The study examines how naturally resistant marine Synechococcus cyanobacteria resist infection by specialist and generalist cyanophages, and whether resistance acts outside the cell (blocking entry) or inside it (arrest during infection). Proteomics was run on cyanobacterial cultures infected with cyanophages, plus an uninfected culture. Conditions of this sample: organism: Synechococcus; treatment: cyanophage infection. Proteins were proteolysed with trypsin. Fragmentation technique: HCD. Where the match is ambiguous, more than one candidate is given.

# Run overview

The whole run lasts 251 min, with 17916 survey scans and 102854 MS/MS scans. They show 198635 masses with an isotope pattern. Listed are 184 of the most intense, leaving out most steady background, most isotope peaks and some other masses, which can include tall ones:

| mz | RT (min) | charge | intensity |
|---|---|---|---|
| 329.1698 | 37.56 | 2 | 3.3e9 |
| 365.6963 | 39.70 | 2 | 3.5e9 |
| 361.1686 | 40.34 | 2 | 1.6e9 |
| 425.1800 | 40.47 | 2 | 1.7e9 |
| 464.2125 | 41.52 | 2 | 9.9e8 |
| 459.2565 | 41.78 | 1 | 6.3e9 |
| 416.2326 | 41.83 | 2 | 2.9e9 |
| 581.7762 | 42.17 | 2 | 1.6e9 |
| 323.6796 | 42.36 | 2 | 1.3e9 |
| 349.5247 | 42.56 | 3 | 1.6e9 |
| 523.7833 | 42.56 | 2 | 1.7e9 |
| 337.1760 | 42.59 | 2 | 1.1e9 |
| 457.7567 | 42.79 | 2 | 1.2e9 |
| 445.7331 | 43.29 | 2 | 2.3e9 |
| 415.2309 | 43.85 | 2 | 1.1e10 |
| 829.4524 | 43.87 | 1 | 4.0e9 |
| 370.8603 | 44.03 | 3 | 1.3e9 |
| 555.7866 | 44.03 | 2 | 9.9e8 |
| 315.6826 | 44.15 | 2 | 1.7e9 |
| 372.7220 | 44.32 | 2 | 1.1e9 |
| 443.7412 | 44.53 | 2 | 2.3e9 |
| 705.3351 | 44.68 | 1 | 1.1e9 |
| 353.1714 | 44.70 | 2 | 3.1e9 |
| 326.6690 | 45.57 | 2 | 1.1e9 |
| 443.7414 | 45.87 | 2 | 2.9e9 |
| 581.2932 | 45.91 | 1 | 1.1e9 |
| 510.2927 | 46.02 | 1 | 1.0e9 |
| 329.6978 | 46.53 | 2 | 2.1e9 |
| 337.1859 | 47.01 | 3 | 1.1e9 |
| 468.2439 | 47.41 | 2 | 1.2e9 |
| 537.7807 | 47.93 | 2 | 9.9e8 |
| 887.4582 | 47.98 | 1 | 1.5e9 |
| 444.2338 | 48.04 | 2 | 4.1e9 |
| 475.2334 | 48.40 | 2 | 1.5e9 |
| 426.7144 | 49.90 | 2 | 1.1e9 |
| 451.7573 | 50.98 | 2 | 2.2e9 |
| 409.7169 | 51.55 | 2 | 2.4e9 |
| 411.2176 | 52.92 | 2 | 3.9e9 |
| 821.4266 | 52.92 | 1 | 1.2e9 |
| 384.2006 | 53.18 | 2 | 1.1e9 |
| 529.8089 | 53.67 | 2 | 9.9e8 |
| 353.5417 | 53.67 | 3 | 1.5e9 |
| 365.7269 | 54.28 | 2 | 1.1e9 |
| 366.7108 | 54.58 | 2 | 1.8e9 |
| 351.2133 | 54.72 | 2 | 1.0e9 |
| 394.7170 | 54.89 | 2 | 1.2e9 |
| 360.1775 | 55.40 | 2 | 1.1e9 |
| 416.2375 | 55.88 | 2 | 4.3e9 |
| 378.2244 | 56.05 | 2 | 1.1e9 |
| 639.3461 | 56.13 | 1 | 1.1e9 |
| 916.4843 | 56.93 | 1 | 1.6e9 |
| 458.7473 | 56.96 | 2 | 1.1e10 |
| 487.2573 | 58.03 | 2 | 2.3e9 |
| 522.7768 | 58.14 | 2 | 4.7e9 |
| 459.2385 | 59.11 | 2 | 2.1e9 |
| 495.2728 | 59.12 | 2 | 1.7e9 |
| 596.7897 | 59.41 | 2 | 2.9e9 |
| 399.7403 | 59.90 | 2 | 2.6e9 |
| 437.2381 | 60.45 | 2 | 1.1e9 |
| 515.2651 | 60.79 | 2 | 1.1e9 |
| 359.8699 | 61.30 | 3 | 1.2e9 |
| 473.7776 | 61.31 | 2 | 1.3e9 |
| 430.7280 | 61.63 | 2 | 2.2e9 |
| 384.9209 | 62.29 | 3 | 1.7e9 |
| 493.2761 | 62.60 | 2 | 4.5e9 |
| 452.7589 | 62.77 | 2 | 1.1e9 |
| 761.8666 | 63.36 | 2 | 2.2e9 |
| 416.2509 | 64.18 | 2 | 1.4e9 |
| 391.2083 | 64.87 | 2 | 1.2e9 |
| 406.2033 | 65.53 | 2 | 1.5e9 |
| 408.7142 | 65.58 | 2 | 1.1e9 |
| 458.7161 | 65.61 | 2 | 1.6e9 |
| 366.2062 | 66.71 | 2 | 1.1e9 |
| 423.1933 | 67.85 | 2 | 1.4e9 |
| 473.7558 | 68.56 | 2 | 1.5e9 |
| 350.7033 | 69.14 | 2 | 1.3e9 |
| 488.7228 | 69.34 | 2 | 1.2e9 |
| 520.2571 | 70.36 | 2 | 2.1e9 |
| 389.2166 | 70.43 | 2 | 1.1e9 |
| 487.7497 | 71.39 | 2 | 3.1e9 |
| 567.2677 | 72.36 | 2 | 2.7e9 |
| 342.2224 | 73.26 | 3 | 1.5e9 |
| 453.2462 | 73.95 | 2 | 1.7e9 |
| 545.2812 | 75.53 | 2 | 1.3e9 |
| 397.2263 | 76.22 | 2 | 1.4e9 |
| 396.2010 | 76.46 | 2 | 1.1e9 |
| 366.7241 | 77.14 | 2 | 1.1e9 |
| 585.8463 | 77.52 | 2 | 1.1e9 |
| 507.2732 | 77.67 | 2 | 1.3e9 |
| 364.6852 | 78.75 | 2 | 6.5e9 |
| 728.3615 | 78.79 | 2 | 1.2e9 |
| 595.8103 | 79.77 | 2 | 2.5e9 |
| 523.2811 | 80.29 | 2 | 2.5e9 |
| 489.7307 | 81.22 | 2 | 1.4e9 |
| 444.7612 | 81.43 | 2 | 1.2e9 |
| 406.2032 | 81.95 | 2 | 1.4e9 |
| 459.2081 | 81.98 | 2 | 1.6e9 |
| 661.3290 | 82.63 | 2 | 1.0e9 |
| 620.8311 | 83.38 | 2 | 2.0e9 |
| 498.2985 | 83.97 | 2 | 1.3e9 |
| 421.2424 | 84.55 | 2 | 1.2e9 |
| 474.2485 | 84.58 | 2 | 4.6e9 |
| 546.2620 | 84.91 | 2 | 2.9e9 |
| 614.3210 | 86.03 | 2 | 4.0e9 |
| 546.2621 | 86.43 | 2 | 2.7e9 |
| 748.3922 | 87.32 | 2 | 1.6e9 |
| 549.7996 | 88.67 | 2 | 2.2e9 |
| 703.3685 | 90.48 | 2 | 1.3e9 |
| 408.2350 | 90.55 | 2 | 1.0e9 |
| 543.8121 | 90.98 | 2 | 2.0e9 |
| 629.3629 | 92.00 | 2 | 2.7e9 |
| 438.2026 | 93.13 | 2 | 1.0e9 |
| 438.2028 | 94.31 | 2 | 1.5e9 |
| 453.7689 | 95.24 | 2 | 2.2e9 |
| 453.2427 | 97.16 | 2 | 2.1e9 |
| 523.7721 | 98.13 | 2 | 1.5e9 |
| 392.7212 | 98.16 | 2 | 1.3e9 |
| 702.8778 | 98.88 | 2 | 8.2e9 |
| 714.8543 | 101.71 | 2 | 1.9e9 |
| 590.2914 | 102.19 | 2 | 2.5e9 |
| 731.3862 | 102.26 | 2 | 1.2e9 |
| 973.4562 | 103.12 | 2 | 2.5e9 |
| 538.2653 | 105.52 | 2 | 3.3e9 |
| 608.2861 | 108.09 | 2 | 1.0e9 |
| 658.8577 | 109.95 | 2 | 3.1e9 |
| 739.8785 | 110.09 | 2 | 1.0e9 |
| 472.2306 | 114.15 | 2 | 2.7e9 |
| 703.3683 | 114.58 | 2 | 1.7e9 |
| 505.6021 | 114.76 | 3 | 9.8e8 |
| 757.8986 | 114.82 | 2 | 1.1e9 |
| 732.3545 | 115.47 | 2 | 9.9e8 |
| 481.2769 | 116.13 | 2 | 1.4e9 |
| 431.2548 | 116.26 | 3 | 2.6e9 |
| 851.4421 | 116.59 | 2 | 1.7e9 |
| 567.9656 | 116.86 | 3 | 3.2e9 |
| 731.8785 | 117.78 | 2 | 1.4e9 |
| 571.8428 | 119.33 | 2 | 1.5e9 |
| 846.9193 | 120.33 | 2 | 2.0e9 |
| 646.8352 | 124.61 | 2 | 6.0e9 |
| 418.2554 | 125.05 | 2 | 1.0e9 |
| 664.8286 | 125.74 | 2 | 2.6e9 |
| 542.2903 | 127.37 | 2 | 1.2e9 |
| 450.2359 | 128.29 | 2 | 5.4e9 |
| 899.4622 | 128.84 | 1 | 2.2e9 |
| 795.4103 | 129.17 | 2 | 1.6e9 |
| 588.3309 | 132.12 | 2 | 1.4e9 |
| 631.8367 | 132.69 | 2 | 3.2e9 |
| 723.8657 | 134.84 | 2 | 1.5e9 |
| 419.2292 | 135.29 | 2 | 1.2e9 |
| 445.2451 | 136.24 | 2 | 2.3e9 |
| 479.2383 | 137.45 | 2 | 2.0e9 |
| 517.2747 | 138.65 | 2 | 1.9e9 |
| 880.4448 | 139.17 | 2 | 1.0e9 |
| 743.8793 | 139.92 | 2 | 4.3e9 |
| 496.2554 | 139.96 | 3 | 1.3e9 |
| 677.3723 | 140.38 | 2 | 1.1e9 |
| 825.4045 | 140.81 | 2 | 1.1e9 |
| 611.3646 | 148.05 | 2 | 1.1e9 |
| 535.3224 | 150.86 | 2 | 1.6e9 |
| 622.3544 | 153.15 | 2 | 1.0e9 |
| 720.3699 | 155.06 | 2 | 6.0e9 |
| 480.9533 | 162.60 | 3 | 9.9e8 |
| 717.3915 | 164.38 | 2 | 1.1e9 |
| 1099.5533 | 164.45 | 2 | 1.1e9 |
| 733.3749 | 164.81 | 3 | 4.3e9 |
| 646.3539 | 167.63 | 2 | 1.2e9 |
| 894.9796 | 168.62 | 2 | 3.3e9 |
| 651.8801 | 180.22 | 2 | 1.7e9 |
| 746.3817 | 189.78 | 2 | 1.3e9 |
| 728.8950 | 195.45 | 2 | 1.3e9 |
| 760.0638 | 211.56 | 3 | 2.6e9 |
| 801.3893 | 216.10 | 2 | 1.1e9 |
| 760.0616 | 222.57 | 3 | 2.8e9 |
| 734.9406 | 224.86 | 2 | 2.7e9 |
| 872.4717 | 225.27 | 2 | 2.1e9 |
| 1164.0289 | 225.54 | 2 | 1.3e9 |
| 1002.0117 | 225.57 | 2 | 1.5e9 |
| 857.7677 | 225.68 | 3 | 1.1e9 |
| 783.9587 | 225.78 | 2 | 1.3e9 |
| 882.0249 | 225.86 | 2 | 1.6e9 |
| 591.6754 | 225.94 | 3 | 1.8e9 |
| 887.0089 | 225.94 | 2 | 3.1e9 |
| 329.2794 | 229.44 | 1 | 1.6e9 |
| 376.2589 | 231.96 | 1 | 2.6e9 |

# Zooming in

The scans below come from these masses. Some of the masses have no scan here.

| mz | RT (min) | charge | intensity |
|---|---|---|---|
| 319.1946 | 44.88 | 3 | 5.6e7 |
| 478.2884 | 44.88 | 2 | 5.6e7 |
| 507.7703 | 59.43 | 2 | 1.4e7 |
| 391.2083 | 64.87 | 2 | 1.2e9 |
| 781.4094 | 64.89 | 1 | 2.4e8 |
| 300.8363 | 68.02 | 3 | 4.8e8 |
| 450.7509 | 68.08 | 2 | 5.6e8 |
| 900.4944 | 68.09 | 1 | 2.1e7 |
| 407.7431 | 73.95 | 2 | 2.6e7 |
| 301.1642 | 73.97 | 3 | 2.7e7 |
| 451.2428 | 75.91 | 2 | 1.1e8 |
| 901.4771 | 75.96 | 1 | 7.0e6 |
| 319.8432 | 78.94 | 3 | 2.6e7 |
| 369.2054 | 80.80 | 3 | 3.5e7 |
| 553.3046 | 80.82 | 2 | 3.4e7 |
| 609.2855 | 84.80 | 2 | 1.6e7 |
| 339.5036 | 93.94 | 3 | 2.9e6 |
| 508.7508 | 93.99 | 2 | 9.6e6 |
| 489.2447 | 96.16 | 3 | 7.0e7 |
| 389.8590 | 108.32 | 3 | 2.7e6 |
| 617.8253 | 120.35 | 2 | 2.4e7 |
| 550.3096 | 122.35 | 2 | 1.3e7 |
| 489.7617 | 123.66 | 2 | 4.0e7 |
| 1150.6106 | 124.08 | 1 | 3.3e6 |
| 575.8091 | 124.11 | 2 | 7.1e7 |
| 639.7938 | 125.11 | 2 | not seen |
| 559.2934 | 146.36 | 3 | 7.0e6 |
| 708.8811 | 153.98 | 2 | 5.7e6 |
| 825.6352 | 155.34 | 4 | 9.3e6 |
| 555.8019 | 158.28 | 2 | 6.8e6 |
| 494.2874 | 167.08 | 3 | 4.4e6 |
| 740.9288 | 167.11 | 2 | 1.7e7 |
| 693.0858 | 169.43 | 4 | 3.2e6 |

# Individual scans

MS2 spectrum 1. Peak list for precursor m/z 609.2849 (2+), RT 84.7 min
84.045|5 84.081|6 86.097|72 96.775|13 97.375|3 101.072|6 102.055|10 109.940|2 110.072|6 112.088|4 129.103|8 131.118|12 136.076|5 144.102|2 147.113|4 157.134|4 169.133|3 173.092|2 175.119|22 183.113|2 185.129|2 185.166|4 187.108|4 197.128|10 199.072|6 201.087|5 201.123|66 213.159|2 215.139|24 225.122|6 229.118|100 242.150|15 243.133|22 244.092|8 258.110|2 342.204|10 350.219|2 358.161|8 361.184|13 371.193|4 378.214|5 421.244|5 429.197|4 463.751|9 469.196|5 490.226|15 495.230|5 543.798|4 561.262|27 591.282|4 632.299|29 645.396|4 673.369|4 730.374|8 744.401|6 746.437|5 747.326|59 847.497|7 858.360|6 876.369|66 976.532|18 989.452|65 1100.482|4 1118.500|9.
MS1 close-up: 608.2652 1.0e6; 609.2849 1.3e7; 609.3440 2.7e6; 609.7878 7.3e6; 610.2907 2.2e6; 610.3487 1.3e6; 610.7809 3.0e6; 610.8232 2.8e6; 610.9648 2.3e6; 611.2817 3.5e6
Annotated peaks: -
Top candidate: no peptide assigned

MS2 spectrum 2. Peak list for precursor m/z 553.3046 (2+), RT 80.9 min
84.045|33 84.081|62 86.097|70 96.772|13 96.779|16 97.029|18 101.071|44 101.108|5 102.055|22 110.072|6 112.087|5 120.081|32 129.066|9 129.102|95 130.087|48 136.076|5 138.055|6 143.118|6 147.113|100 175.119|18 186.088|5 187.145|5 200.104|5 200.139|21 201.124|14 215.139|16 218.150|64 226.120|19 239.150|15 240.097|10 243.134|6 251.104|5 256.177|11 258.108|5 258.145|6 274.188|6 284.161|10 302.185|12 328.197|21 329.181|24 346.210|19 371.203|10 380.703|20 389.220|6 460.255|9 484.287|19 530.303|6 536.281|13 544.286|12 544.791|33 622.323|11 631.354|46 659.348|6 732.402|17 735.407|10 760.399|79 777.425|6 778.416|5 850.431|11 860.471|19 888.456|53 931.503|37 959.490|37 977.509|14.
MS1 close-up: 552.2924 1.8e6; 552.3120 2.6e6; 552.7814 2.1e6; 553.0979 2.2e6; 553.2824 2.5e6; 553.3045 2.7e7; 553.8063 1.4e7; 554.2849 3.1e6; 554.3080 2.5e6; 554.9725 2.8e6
Annotated peaks: 147.113: y1 +K, 218.150: y2 +A, 346.210: y3 +Q, 622.323: y5 +FE, 735.407: y6 +L, 850.431: y7 +D, 256.177: b2 +VR, 371.203: b3 +D, 484.287: b4 +L, 631.354: b5 +F, 760.399: b6 +E, 380.703: b6^2+, 888.456: b7 +Q, 959.490: b8 +A, 129.102: y1-18, 130.087: y1-17, 200.139: y2-18, 201.124: y2-17, 328.197: y3-18, 329.181: y3-17, 239.150: b2-17, 732.402: a6, 931.503: a8, 544.791: prec-17^2+, 200.104: internal-QA, 240.097: internal-EQ-18, 258.108: internal-EQ, 84.045: immonium E-18, 84.081: immonium K-17, 86.097: immonium L/I, 101.071: immonium Q, 101.108: immonium K, 102.055: immonium E, 112.087: immonium R-17, 120.081: immonium F
Top candidate: VRDLFEQAK (prob. 0.99)

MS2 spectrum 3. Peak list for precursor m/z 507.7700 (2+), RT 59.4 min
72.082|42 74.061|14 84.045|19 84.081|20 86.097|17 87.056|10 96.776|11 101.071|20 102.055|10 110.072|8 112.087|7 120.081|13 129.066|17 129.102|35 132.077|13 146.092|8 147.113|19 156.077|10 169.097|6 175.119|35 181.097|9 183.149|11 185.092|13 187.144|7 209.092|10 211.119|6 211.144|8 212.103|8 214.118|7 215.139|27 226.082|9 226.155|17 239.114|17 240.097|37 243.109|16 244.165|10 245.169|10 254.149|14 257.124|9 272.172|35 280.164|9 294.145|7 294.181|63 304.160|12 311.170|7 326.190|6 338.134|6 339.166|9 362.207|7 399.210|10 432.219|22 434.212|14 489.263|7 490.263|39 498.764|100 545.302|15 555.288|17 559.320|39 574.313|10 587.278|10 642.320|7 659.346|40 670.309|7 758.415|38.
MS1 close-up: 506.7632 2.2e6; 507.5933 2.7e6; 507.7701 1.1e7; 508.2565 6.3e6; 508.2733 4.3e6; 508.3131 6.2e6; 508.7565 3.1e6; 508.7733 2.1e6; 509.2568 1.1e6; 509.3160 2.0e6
Annotated peaks: 175.119: y1 +R, 659.346: y5, 758.415: y6 +V, 257.124: b2 +QQ, 642.320: y5-17, 239.114: b2-18, 240.097: b2-17, 339.166: b3-17, 101.071: a1, 498.764: prec-18^2+, 72.082: immonium V, 84.045: immonium E-18, 86.097: immonium L/I, 87.056: immonium N, 102.055: immonium E, 112.087: immonium R-17
Top candidate: QQVENQLR (prob. 0.50); else other (prob. 0.50)

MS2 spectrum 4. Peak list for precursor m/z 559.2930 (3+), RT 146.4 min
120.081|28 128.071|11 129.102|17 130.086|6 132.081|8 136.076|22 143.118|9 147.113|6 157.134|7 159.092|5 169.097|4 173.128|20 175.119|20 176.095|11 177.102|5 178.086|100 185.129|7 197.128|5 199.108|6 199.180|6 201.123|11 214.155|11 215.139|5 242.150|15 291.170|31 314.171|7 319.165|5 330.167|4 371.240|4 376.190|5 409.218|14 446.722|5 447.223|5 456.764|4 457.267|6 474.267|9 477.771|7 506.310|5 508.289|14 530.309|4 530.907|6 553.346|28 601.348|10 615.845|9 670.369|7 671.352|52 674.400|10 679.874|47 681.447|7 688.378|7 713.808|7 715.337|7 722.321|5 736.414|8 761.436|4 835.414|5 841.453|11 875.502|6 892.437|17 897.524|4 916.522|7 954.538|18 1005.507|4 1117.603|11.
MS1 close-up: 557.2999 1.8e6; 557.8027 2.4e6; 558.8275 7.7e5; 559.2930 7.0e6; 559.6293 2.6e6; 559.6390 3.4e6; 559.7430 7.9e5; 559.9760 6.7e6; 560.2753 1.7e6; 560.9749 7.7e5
Annotated peaks: 175.119: y1 +R, 409.218: y3 +FS, 508.289: y4 +V, 671.352: y5 +Y, 841.453: y7 +GI, 530.309: b4, 601.348: b5 +A, 688.378: b6 +S, 835.414: b7 +M[Oxidation], 892.437: b8 +G, 446.722: b8^2+, 670.369: b6-18, 120.081: immonium F, 136.076: immonium Y, 447.223: b8^2+ isotope
Top candidate: RPYLASM[Oxidation]GIYVFSR (prob. 0.99)

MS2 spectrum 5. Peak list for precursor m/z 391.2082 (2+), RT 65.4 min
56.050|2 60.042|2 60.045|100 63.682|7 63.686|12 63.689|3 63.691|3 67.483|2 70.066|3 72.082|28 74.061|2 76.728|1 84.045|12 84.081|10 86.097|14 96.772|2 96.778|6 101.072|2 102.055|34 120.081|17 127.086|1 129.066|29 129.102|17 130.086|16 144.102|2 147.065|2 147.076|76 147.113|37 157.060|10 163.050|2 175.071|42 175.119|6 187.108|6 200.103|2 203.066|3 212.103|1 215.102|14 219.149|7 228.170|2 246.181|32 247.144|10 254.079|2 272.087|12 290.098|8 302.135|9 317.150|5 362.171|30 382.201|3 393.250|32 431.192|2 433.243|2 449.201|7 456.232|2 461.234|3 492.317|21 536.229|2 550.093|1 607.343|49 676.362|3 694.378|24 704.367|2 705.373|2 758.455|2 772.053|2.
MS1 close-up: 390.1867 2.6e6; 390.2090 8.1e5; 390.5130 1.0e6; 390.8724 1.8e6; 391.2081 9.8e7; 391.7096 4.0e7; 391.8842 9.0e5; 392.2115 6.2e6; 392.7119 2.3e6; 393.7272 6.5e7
Annotated peaks: 147.113: y1 +K, 246.181: y2 +V, 393.250: y3 +F, 492.317: y4 +V, 607.343: y5 +D, 694.378: y6 +S, 175.071: b2 +SS, 290.098: b3 +D, 536.229: b5 +VF, 129.102: y1-18, 130.086: y1-17, 228.170: y2-18, 676.362: y6-18, 157.060: b2-18, 272.087: b3-18, 60.045: a1, 147.076: a2, 382.201: prec-18^2+, 187.108: internal-DV-28, 203.066: internal-SD, 215.102: internal-DV, 219.149: internal-VF-28, 247.144: internal-VF, 302.135: internal-SDV, 362.171: internal-DVF, 449.201: internal-SDVF, 72.082: immonium V, 84.081: immonium K-17, 120.081: immonium F
Top candidate: SSDVFVK (prob. 0.99)

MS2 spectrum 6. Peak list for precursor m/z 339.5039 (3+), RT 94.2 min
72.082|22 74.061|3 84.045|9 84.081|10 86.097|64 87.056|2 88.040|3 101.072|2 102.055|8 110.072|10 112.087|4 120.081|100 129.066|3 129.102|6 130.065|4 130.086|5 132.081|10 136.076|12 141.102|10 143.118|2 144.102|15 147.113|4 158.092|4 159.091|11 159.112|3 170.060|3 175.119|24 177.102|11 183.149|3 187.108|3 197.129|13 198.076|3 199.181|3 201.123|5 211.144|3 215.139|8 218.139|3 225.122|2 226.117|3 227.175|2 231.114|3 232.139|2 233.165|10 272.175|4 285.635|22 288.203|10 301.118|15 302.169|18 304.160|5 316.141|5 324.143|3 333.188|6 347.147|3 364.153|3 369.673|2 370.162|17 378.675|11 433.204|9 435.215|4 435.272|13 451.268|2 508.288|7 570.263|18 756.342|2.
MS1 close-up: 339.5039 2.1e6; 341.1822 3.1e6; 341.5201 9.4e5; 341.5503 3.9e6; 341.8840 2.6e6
Annotated peaks: 175.119: y1 +R, 304.160: y2 +E, 433.204: y3 +E, 570.263: y4 +H, 285.635: y4^2+, 756.342: y5 +W, 378.675: y5^2+, 435.215: y6^2+ +L, 158.092: y1-17, 369.673: y5-18^2+, 370.162: y5-17^2+, 233.165: a2, 324.143: internal-WH, 84.045: immonium E-18, 86.097: immonium L/I, 102.055: immonium E, 110.072: immonium H, 112.087: immonium R-17, 120.081: immonium F, 159.091: immonium W
Top candidate: FLWHEER (prob. 0.99)

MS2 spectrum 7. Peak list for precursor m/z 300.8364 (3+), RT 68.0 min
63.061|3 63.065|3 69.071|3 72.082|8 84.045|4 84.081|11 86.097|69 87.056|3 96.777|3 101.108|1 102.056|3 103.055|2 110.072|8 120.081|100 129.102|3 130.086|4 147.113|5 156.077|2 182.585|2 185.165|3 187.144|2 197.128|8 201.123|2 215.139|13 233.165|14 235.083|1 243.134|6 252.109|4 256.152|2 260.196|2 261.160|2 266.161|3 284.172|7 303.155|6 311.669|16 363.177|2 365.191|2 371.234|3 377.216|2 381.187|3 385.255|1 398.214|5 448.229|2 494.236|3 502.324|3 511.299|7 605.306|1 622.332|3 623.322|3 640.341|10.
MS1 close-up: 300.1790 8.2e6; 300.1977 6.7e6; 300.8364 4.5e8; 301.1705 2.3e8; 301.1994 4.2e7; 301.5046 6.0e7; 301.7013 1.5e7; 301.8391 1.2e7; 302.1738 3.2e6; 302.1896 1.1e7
Annotated peaks: 147.113: y1 +K, 284.172: y2 +H, 398.214: y3 +N, 511.299: y4 +L, 256.152: y4^2+, 640.341: y5 +E, 377.216: y6^2+ +I, 261.160: b2 +FI, 129.102: y1-18, 130.086: y1-17, 266.161: y2-18, 381.187: y3-17, 622.332: y5-18, 311.669: y5-18^2+, 233.165: a2, 215.139: internal-IE-28, 243.134: internal-IE, 252.109: internal-NH, 365.191: internal-LNH, 494.236: internal-ELNH, 84.045: immonium E-18, 84.081: immonium K-17, 86.097: immonium L/I, 87.056: immonium N, 101.108: immonium K, 102.056: immonium E, 110.072: immonium H, 120.081: immonium F
Top candidate: FIELNHK (prob. 0.99)

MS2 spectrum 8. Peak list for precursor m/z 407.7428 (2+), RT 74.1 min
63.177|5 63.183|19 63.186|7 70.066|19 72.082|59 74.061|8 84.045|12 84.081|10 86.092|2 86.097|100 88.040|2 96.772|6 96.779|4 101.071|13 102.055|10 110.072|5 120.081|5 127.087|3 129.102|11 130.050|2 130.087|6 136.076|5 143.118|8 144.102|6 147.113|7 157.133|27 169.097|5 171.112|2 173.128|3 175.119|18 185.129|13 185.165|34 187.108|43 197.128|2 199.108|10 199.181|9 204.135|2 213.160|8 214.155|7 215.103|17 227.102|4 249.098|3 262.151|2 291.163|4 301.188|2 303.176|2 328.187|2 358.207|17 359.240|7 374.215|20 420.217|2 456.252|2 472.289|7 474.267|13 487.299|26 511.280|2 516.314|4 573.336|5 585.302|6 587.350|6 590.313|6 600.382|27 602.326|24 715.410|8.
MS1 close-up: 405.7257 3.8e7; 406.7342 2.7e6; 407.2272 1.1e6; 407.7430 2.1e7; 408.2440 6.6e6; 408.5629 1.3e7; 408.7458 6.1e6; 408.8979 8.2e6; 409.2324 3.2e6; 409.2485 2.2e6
Annotated peaks: 175.119: y1 +R, 359.240: y3 +LA, 487.299: y4 +Q, 602.326: y5 +D, 715.410: y6 +L, 358.207: y6^2+, 213.160: b2 +VL, 328.187: b3 +D, 585.302: y5-17, 185.165: a2, 157.133: internal-LA-28, 185.129: internal-LA, 72.082: immonium V, 84.045: immonium Q-17, 86.097: immonium L/I, 88.040: immonium D, 101.071: immonium Q
Top candidate: VLDQLAR (prob. 0.65); else other (prob. 0.35)

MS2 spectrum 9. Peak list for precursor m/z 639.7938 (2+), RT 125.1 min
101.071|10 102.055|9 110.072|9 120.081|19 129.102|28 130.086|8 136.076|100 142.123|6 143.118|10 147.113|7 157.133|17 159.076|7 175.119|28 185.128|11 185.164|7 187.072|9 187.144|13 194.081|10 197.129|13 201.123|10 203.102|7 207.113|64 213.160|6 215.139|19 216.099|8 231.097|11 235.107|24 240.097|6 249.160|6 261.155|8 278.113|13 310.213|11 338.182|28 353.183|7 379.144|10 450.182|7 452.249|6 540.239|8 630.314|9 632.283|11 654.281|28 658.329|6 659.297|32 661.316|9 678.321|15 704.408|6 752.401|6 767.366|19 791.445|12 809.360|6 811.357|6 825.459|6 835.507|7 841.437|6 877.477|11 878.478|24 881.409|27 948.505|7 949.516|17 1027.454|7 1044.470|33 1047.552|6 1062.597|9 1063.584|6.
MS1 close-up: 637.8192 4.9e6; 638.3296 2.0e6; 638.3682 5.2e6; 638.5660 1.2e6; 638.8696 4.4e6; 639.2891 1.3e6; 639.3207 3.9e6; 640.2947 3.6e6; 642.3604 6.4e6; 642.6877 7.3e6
Annotated peaks: 175.119: y1 +R, 338.182: y2 +Y, 540.239: y4 +SN[Deamidated], 654.281: y5 +N, 767.366: y6 +L, 881.409: y7 +N, 1044.470: y8 +Y, 235.107: b2 +SF, 1027.454: y8-17, 207.113: a2, 278.113: internal-YN, 120.081: immonium F, 136.076: immonium Y
Top candidate: SFYNLNSN[Deamidated]YR (prob. 0.95)

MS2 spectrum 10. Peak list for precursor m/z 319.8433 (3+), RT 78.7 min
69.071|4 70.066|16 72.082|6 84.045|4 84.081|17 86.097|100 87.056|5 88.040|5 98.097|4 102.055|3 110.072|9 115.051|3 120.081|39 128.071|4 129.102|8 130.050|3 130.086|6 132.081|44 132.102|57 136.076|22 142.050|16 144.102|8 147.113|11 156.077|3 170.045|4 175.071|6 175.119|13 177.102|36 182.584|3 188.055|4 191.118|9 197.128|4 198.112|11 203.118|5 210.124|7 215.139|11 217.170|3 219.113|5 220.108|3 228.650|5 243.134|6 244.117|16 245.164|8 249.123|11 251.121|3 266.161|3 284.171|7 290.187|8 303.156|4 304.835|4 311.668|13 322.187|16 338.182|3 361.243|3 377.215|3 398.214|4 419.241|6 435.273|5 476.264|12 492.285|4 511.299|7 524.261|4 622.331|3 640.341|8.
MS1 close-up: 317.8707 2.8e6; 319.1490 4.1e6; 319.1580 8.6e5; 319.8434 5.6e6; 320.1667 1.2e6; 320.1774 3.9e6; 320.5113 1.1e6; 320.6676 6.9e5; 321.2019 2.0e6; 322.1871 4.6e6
Compared with scan 7, the neutral mass is about 57.02 Da heavier. The peaks in common include scan 7's y1, y2, y3, y4, y5 and y6^2+.
Annotated peaks: 147.113: y1 +K, 284.171: y2 +H, 398.214: y3 +N, 511.299: y4 +L, 640.341: y5 +E, 377.215: y6^2+ +I, 129.102: y1-18, 130.086: y1-17, 266.161: y2-18, 622.331: y5-18, 311.668: y5-18^2+, 177.102: a1, 290.187: a2, 84.045: immonium E-18, 84.081: immonium K-17, 86.097: immonium L/I, 87.056: immonium N, 102.055: immonium E, 110.072: immonium H, 120.081: immonium F
Top candidate: [Carbamidomethyl]-FIELNHK (prob. 0.75); else other (prob. 0.25)

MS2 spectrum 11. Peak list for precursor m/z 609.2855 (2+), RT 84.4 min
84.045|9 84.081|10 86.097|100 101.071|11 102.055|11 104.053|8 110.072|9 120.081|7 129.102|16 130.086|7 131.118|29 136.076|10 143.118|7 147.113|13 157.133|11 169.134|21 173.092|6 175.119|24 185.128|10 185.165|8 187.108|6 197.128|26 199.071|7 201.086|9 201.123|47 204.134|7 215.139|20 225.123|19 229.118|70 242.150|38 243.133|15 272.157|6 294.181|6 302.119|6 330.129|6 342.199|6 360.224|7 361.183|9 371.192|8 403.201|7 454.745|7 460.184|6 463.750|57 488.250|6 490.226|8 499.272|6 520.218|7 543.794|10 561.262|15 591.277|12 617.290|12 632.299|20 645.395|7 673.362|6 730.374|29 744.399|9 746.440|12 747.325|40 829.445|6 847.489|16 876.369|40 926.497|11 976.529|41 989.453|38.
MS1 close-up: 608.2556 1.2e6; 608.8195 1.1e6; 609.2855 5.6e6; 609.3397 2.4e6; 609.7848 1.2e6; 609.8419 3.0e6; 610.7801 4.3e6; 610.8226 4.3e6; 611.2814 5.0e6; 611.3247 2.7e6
Annotated peaks: -
Top candidate: unknown

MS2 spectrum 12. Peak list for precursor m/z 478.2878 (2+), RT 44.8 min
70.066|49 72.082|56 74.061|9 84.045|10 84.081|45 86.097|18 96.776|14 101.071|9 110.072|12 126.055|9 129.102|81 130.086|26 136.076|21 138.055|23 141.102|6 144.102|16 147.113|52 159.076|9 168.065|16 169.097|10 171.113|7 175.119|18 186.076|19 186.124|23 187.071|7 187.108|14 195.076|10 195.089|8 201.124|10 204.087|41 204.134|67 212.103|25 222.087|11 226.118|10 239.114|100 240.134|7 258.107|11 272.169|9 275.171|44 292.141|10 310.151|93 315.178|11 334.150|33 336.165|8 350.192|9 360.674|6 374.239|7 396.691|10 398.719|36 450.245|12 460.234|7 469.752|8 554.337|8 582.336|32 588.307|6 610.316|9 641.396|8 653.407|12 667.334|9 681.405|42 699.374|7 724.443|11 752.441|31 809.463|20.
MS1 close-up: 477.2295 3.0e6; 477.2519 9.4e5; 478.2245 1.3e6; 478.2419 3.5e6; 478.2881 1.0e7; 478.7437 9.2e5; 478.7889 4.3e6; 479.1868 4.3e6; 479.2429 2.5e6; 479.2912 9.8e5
Annotated peaks: 147.113: y1 +K, 204.134: y2 +G, 275.171: y3 +A, 374.239: y4 +V, 641.396: y7 +PAV, 159.076: b2 +AS, 315.178: b3 +R, 582.336: b6 +PAV, 681.405: b7 +V, 752.441: b8 +A, 809.463: b9 +G, 129.102: y1-18, 130.086: y1-17, 186.124: y2-18, 187.108: y2-17, 554.337: a6, 653.407: a7, 724.443: a8, 70.066: immonium P, 72.082: immonium V, 84.081: immonium K-17
Top candidate: ASRPAVVAGK (prob. 0.99)

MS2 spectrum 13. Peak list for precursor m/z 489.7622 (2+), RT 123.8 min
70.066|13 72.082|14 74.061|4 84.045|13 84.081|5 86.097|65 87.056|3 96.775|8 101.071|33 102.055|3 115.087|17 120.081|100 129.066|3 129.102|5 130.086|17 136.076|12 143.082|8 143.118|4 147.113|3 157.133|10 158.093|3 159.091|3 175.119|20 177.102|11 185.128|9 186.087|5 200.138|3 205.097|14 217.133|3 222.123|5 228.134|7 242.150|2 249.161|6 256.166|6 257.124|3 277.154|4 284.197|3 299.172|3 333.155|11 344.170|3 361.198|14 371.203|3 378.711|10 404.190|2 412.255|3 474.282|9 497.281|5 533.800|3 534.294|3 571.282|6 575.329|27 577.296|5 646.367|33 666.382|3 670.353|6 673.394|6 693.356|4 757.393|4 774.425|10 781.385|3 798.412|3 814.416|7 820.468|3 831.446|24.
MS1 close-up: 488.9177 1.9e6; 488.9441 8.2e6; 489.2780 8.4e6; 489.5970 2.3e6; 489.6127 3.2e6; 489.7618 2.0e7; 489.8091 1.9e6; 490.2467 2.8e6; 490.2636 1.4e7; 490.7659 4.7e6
Annotated peaks: 175.119: y1 +R, 361.198: y2 +W, 474.282: y3 +L, 575.329: y4 +T, 646.367: y5 +A, 774.425: y6 +Q, 831.446: y7 +G, 205.097: b2 +FG, 333.155: b3 +Q, 404.190: b4 +A, 158.093: y1-17, 344.170: y2-17, 757.393: y6-17, 378.711: y6-18^2+, 814.416: y7-17, 177.102: a2, 186.087: internal-GQ, 257.124: internal-GQA, 74.061: immonium T, 84.045: immonium Q-17, 86.097: immonium L/I, 101.071: immonium Q, 120.081: immonium F, 159.091: immonium W
Top candidate: FGQATLWR (prob. 0.99)

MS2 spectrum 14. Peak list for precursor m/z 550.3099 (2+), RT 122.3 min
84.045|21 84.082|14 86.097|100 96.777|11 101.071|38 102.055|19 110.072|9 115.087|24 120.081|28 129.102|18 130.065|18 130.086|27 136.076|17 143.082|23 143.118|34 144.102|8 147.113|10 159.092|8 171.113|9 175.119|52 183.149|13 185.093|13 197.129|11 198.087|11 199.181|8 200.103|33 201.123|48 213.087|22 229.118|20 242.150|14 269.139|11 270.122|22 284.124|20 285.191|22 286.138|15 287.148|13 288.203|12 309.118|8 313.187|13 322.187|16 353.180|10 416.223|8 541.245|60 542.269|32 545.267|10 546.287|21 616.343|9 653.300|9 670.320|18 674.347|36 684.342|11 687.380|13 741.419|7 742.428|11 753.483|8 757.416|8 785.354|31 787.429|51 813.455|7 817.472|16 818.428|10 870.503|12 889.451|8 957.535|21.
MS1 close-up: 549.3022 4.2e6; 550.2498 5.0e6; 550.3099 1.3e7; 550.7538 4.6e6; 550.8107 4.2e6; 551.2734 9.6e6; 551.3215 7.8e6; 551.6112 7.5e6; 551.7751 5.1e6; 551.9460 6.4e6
Annotated peaks: 175.119: y1 +R, 288.203: y2 +L, 546.287: y4 +EE, 674.347: y5 +Q, 787.429: y6 +L, 957.535: y8 +GL, 143.082: b2 +AA, 200.103: b3 +G, 313.187: b4 +L, 115.087: a2, 285.191: a4, 242.150: internal-AGL, 84.045: immonium E-18, 86.097: immonium L/I, 101.071: immonium Q, 102.055: immonium E
Top candidate: AAGLLQEELR (prob. 0.95)

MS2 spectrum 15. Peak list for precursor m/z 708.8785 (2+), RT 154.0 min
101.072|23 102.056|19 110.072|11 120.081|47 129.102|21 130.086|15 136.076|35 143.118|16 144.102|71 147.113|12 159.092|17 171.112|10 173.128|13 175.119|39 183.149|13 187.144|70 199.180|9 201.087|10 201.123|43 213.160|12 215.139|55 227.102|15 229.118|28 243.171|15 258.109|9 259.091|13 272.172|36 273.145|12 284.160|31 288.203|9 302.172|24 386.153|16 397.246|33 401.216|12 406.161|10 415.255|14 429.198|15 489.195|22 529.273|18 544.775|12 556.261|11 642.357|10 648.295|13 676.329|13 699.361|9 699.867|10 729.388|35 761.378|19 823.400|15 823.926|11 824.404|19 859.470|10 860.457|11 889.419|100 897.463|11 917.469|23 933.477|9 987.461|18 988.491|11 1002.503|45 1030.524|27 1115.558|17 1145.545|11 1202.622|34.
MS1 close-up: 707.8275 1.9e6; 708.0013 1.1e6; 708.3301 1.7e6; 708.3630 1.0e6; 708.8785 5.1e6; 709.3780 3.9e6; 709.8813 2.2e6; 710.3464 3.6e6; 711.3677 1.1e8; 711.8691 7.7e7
Annotated peaks: 175.119: y1 +R, 272.172: y2 +P, 401.216: y3 +E, 529.273: y4 +Q, 642.357: y5 +I, 729.388: y6 +S, 889.419: y7 +C[Carbamidomethyl], 1002.503: y8 +I, 1202.622: y10 +SL, 215.139: b2 +TL, 302.172: b3 +S, 415.255: b4 +L, 284.160: b3-18, 397.246: b4-18, 187.144: a2, 173.128: internal-LS-28, 201.123: internal-LS, 227.102: internal-EP, 258.109: internal-QE, 101.072: immonium Q, 102.056: immonium E
Top candidate: TLSLIC[Carbamidomethyl]SIQEPR (prob. 0.99)

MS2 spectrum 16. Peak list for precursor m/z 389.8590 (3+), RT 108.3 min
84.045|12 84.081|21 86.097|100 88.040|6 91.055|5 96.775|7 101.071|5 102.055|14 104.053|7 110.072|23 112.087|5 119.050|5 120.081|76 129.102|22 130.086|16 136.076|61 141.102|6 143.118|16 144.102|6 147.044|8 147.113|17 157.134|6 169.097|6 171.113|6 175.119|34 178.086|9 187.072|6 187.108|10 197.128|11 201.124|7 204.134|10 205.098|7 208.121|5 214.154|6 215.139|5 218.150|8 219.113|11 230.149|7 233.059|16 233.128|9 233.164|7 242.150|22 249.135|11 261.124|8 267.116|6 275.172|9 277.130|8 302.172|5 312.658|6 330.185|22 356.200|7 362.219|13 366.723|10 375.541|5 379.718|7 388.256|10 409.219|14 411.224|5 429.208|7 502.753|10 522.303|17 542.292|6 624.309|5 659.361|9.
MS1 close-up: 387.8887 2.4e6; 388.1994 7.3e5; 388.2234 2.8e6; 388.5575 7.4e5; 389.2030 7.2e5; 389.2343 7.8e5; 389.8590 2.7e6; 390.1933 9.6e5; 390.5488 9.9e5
Annotated peaks: 175.119: y1 +R, 409.219: y3 +AY, 522.303: y4 +I, 659.361: y5 +H, 330.185: y5^2+, 379.718: y6^2+ +V, 502.753: y8^2+ +MD, 267.116: a2, 86.097: immonium L/I, 88.040: immonium D, 104.053: immonium M, 110.072: immonium H, 112.087: immonium R-17, 136.076: immonium Y
Top candidate: YMDVHIAYR (prob. 0.99)

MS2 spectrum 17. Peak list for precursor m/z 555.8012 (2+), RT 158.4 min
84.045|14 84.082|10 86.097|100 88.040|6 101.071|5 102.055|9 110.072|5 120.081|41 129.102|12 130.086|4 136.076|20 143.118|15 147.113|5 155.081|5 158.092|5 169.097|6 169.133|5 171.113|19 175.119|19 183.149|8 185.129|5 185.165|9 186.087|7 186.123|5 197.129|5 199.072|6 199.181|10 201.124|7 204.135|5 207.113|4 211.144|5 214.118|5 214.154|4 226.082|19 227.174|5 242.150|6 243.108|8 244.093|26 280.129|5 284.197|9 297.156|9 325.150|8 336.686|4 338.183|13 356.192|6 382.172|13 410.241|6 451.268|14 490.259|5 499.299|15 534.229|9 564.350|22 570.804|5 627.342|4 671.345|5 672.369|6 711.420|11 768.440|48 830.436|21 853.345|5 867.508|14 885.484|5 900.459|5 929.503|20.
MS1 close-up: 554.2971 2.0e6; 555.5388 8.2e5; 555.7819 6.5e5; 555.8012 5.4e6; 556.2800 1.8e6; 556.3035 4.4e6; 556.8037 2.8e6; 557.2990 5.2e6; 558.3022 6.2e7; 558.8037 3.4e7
Annotated peaks: 175.119: y1 +R, 338.183: y2 +Y, 451.268: y3 +L, 564.350: y4 +L, 711.420: y5 +F, 768.440: y6 +G, 867.508: y7 +V, 244.093: b2 +EN, 158.092: y1-17, 226.082: b2-18, 325.150: b3-18, 382.172: b4-18, 102.055: a1, 186.123: internal-NV-28, 199.181: internal-LL-28, 214.118: internal-NV, 227.174: internal-LL, 84.045: immonium E-18, 86.097: immonium L/I, 120.081: immonium F, 136.076: immonium Y
Top candidate: ENVGFLLYR (prob. 0.99)

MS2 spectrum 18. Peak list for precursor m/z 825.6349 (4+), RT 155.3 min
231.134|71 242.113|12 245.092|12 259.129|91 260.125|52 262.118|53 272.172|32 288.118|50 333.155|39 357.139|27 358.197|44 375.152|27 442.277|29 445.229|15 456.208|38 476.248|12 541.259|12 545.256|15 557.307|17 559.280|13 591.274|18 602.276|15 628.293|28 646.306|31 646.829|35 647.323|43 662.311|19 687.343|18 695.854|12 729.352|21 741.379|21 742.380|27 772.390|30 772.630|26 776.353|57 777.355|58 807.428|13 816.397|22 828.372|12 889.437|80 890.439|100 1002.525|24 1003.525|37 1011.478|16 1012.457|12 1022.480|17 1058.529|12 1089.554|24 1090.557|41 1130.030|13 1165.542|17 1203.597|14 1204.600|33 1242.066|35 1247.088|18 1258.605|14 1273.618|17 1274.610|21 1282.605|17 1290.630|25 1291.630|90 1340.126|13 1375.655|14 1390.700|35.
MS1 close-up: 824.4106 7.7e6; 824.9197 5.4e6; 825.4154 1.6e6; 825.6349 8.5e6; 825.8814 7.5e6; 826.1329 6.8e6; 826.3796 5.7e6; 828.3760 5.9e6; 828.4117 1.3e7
Annotated peaks: -
Top candidate: no confident match

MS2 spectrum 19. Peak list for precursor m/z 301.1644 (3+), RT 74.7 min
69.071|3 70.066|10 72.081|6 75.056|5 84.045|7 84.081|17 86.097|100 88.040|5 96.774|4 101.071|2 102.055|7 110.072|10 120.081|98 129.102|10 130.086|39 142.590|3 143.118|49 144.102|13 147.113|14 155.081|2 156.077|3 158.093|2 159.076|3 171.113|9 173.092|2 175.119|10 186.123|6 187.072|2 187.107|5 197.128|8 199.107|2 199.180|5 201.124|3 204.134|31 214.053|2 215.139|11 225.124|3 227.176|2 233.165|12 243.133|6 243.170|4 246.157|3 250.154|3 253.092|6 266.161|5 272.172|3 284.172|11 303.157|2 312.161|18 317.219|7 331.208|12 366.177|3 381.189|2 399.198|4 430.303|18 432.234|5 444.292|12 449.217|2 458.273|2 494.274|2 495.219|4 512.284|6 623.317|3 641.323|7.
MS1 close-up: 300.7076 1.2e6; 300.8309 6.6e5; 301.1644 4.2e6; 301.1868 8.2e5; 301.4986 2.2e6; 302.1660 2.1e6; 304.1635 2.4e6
Relative to scan 7, the neutral mass is about 0.98 Da heavier. Shared peaks include that scan's y1 and y2. Shifted by that mass: that scan's y3 to 399.198, y4 to 512.284, y5 to 641.323.
Annotated peaks: 147.113: y1 +K, 284.172: y2 +H, 142.590: y2^2+, 399.198: y3 +N[Deamidated], 512.284: y4 +L, 641.323: y5 +E, 129.102: y1-18, 130.086: y1-17, 266.161: y2-18, 381.189: y3-18, 494.274: y4-18, 623.317: y5-18, 312.161: y5-18^2+, 233.165: a2, 215.139: internal-IE-28, 225.124: internal-IE-18, 243.133: internal-IE, 253.092: internal-N[Deamidated]H, 366.177: internal-LN[Deamidated]H, 495.219: internal-ELN[Deamidated]H, 84.045: immonium E-18, 84.081: immonium K-17, 86.097: immonium L/I, 102.055: immonium E, 110.072: immonium H, 120.081: immonium F
Top candidate: FIELN[Deamidated]HK (prob. 0.99)

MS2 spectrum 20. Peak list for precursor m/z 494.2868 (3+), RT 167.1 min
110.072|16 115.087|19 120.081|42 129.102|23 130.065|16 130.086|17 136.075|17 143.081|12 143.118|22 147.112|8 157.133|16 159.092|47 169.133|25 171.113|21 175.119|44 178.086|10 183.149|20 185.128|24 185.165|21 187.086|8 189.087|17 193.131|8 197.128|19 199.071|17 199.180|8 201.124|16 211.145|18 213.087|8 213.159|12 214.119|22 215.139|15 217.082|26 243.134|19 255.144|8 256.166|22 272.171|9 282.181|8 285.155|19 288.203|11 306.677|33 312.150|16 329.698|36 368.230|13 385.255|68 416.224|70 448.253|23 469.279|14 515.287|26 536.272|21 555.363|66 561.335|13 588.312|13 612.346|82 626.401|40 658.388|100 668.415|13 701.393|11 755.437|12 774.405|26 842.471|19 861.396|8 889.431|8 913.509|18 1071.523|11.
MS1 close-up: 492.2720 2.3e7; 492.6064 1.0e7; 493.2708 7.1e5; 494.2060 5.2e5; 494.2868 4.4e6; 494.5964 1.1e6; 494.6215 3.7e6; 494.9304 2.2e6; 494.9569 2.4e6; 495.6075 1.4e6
Annotated peaks: 175.119: y1 +R, 288.203: y2 +I, 385.255: y3 +P, 193.131: y3^2+, 555.363: y5 +GL, 626.401: y6 +A, 755.437: y7 +E, 842.471: y8 +S, 913.509: y9 +A, 214.119: b3 +GGV, 285.155: b4 +A, 469.279: b6 +LA, 368.230: y3-17, 448.253: y9-18^2+, 256.166: internal-ALA
Top candidate: GGVALAVASEAGLPIR (prob. 0.99)

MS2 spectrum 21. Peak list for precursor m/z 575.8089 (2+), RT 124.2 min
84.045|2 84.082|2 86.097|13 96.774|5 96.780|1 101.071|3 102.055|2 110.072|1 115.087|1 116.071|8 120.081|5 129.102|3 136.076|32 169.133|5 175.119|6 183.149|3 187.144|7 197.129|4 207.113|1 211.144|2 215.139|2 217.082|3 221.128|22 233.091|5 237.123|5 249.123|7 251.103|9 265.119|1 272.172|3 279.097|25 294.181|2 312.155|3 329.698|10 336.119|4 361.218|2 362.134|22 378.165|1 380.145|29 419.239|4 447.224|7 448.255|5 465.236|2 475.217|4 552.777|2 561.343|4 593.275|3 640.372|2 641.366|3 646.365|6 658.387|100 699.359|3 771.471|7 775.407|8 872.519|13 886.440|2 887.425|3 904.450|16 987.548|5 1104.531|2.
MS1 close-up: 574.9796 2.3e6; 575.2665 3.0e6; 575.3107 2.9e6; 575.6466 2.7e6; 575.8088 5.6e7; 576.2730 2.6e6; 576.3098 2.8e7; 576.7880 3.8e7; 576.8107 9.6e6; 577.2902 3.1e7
Annotated peaks: 175.119: y1 +R, 361.218: y3 +SV, 448.255: y4 +S, 658.387: y6 +PL, 329.698: y6^2+, 771.471: y7 +L, 872.519: y8 +T, 987.548: y9 +D, 279.097: b2 +YD, 380.145: b3 +T, 640.372: y6-18, 641.366: y6-17, 362.134: b3-18, 475.217: b4-18, 251.103: a2, 183.149: internal-LP-28, 187.144: internal-TL-28, 197.129: internal-TL-18, 211.144: internal-LP, 215.139: internal-TL, 217.082: internal-DT, 86.097: immonium L/I, 136.076: immonium Y
Top candidate: YDTLPLSSVR (prob. 0.99)

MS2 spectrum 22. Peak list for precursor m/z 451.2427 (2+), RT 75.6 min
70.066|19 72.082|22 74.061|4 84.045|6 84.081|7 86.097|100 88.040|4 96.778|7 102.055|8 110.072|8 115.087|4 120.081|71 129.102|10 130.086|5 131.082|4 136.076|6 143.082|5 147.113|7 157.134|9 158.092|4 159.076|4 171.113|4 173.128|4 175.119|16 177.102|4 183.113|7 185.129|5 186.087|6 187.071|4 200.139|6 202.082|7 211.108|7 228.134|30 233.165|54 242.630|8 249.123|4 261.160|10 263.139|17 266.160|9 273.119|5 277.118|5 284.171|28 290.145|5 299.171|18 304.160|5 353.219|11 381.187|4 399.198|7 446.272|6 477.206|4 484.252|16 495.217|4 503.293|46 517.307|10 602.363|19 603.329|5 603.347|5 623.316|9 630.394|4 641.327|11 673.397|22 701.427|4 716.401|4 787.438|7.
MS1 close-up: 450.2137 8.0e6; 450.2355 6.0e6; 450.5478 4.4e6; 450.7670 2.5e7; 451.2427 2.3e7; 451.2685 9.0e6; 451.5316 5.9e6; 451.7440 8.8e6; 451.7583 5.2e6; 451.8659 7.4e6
Same neutral mass as scan 19, at another charge. Recurring here: scan 19's y1, y2, y3 and y5.
Annotated peaks: 147.113: y1 +K, 284.171: y2 +H, 399.198: y3 +N[Deamidated], 641.327: y5 +EL, 261.160: b2 +FI, 503.293: b4 +EL, 129.102: y1-18, 130.086: y1-17, 266.160: y2-18, 381.187: y3-18, 623.316: y5-18, 233.165: a2, 495.217: internal-ELN[Deamidated]H, 84.045: immonium E-18, 84.081: immonium K-17, 86.097: immonium L/I, 102.055: immonium E, 110.072: immonium H, 120.081: immonium F
Top candidate: FIELN[Deamidated]HK (prob. 0.90)

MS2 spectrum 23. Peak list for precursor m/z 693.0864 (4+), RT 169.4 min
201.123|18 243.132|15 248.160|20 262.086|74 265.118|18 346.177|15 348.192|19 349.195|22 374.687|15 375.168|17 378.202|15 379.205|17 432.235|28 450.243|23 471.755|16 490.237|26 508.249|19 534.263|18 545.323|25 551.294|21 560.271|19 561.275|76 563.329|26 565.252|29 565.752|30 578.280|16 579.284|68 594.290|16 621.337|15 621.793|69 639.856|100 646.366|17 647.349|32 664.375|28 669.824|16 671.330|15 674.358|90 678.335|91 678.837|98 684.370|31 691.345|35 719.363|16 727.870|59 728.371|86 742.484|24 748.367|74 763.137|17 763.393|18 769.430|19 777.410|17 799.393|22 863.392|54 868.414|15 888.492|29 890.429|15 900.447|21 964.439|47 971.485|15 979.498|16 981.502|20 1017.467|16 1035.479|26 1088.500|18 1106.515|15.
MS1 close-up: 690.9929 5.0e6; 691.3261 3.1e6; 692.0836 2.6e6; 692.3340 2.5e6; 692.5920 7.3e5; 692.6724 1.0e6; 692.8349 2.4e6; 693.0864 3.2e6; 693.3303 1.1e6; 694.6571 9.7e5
Annotated peaks: -
Top candidate: no peptide assigned

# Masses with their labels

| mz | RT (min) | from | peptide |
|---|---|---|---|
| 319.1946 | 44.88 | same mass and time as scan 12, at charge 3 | ASRPAVVAGK |
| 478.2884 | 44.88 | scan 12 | ASRPAVVAGK |
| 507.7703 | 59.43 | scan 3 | QQVENQLR (uncertain) |
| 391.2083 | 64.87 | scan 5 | SSDVFVK |
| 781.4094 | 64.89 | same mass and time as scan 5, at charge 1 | SSDVFVK |
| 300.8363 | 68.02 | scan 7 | FIELNHK |
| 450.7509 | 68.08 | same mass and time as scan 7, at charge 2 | FIELNHK |
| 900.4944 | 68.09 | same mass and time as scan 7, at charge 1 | FIELNHK |
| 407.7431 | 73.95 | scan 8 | VLDQLAR (uncertain) |
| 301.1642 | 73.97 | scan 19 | FIELN[Deamidated]HK |
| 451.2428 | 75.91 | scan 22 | FIELN[Deamidated]HK |
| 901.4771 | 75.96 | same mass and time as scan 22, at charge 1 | FIELN[Deamidated]HK |
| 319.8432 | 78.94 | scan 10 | [Carbamidomethyl]-FIELNHK (uncertain) |
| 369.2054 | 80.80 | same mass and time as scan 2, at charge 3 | VRDLFEQAK |
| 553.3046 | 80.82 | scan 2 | VRDLFEQAK |
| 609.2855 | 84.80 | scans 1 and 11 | no label |
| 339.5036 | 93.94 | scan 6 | FLWHEER |
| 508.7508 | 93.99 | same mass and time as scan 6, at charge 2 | FLWHEER |
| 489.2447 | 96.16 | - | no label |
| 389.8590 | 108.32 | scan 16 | YMDVHIAYR |
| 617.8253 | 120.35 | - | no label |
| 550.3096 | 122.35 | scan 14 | AAGLLQEELR |
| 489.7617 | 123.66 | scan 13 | FGQATLWR |
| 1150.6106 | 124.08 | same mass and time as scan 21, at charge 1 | YDTLPLSSVR |
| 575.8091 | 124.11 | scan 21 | YDTLPLSSVR |
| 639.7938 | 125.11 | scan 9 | SFYNLNSN[Deamidated]YR |
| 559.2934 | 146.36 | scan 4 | RPYLASM[Oxidation]GIYVFSR |
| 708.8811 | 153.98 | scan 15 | TLSLIC[Carbamidomethyl]SIQEPR |
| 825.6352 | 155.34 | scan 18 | no label |
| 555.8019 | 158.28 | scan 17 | ENVGFLLYR |
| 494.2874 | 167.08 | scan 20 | GGVALAVASEAGLPIR |
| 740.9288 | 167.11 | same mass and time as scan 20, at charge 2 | GGVALAVASEAGLPIR |
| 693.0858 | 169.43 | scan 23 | no label |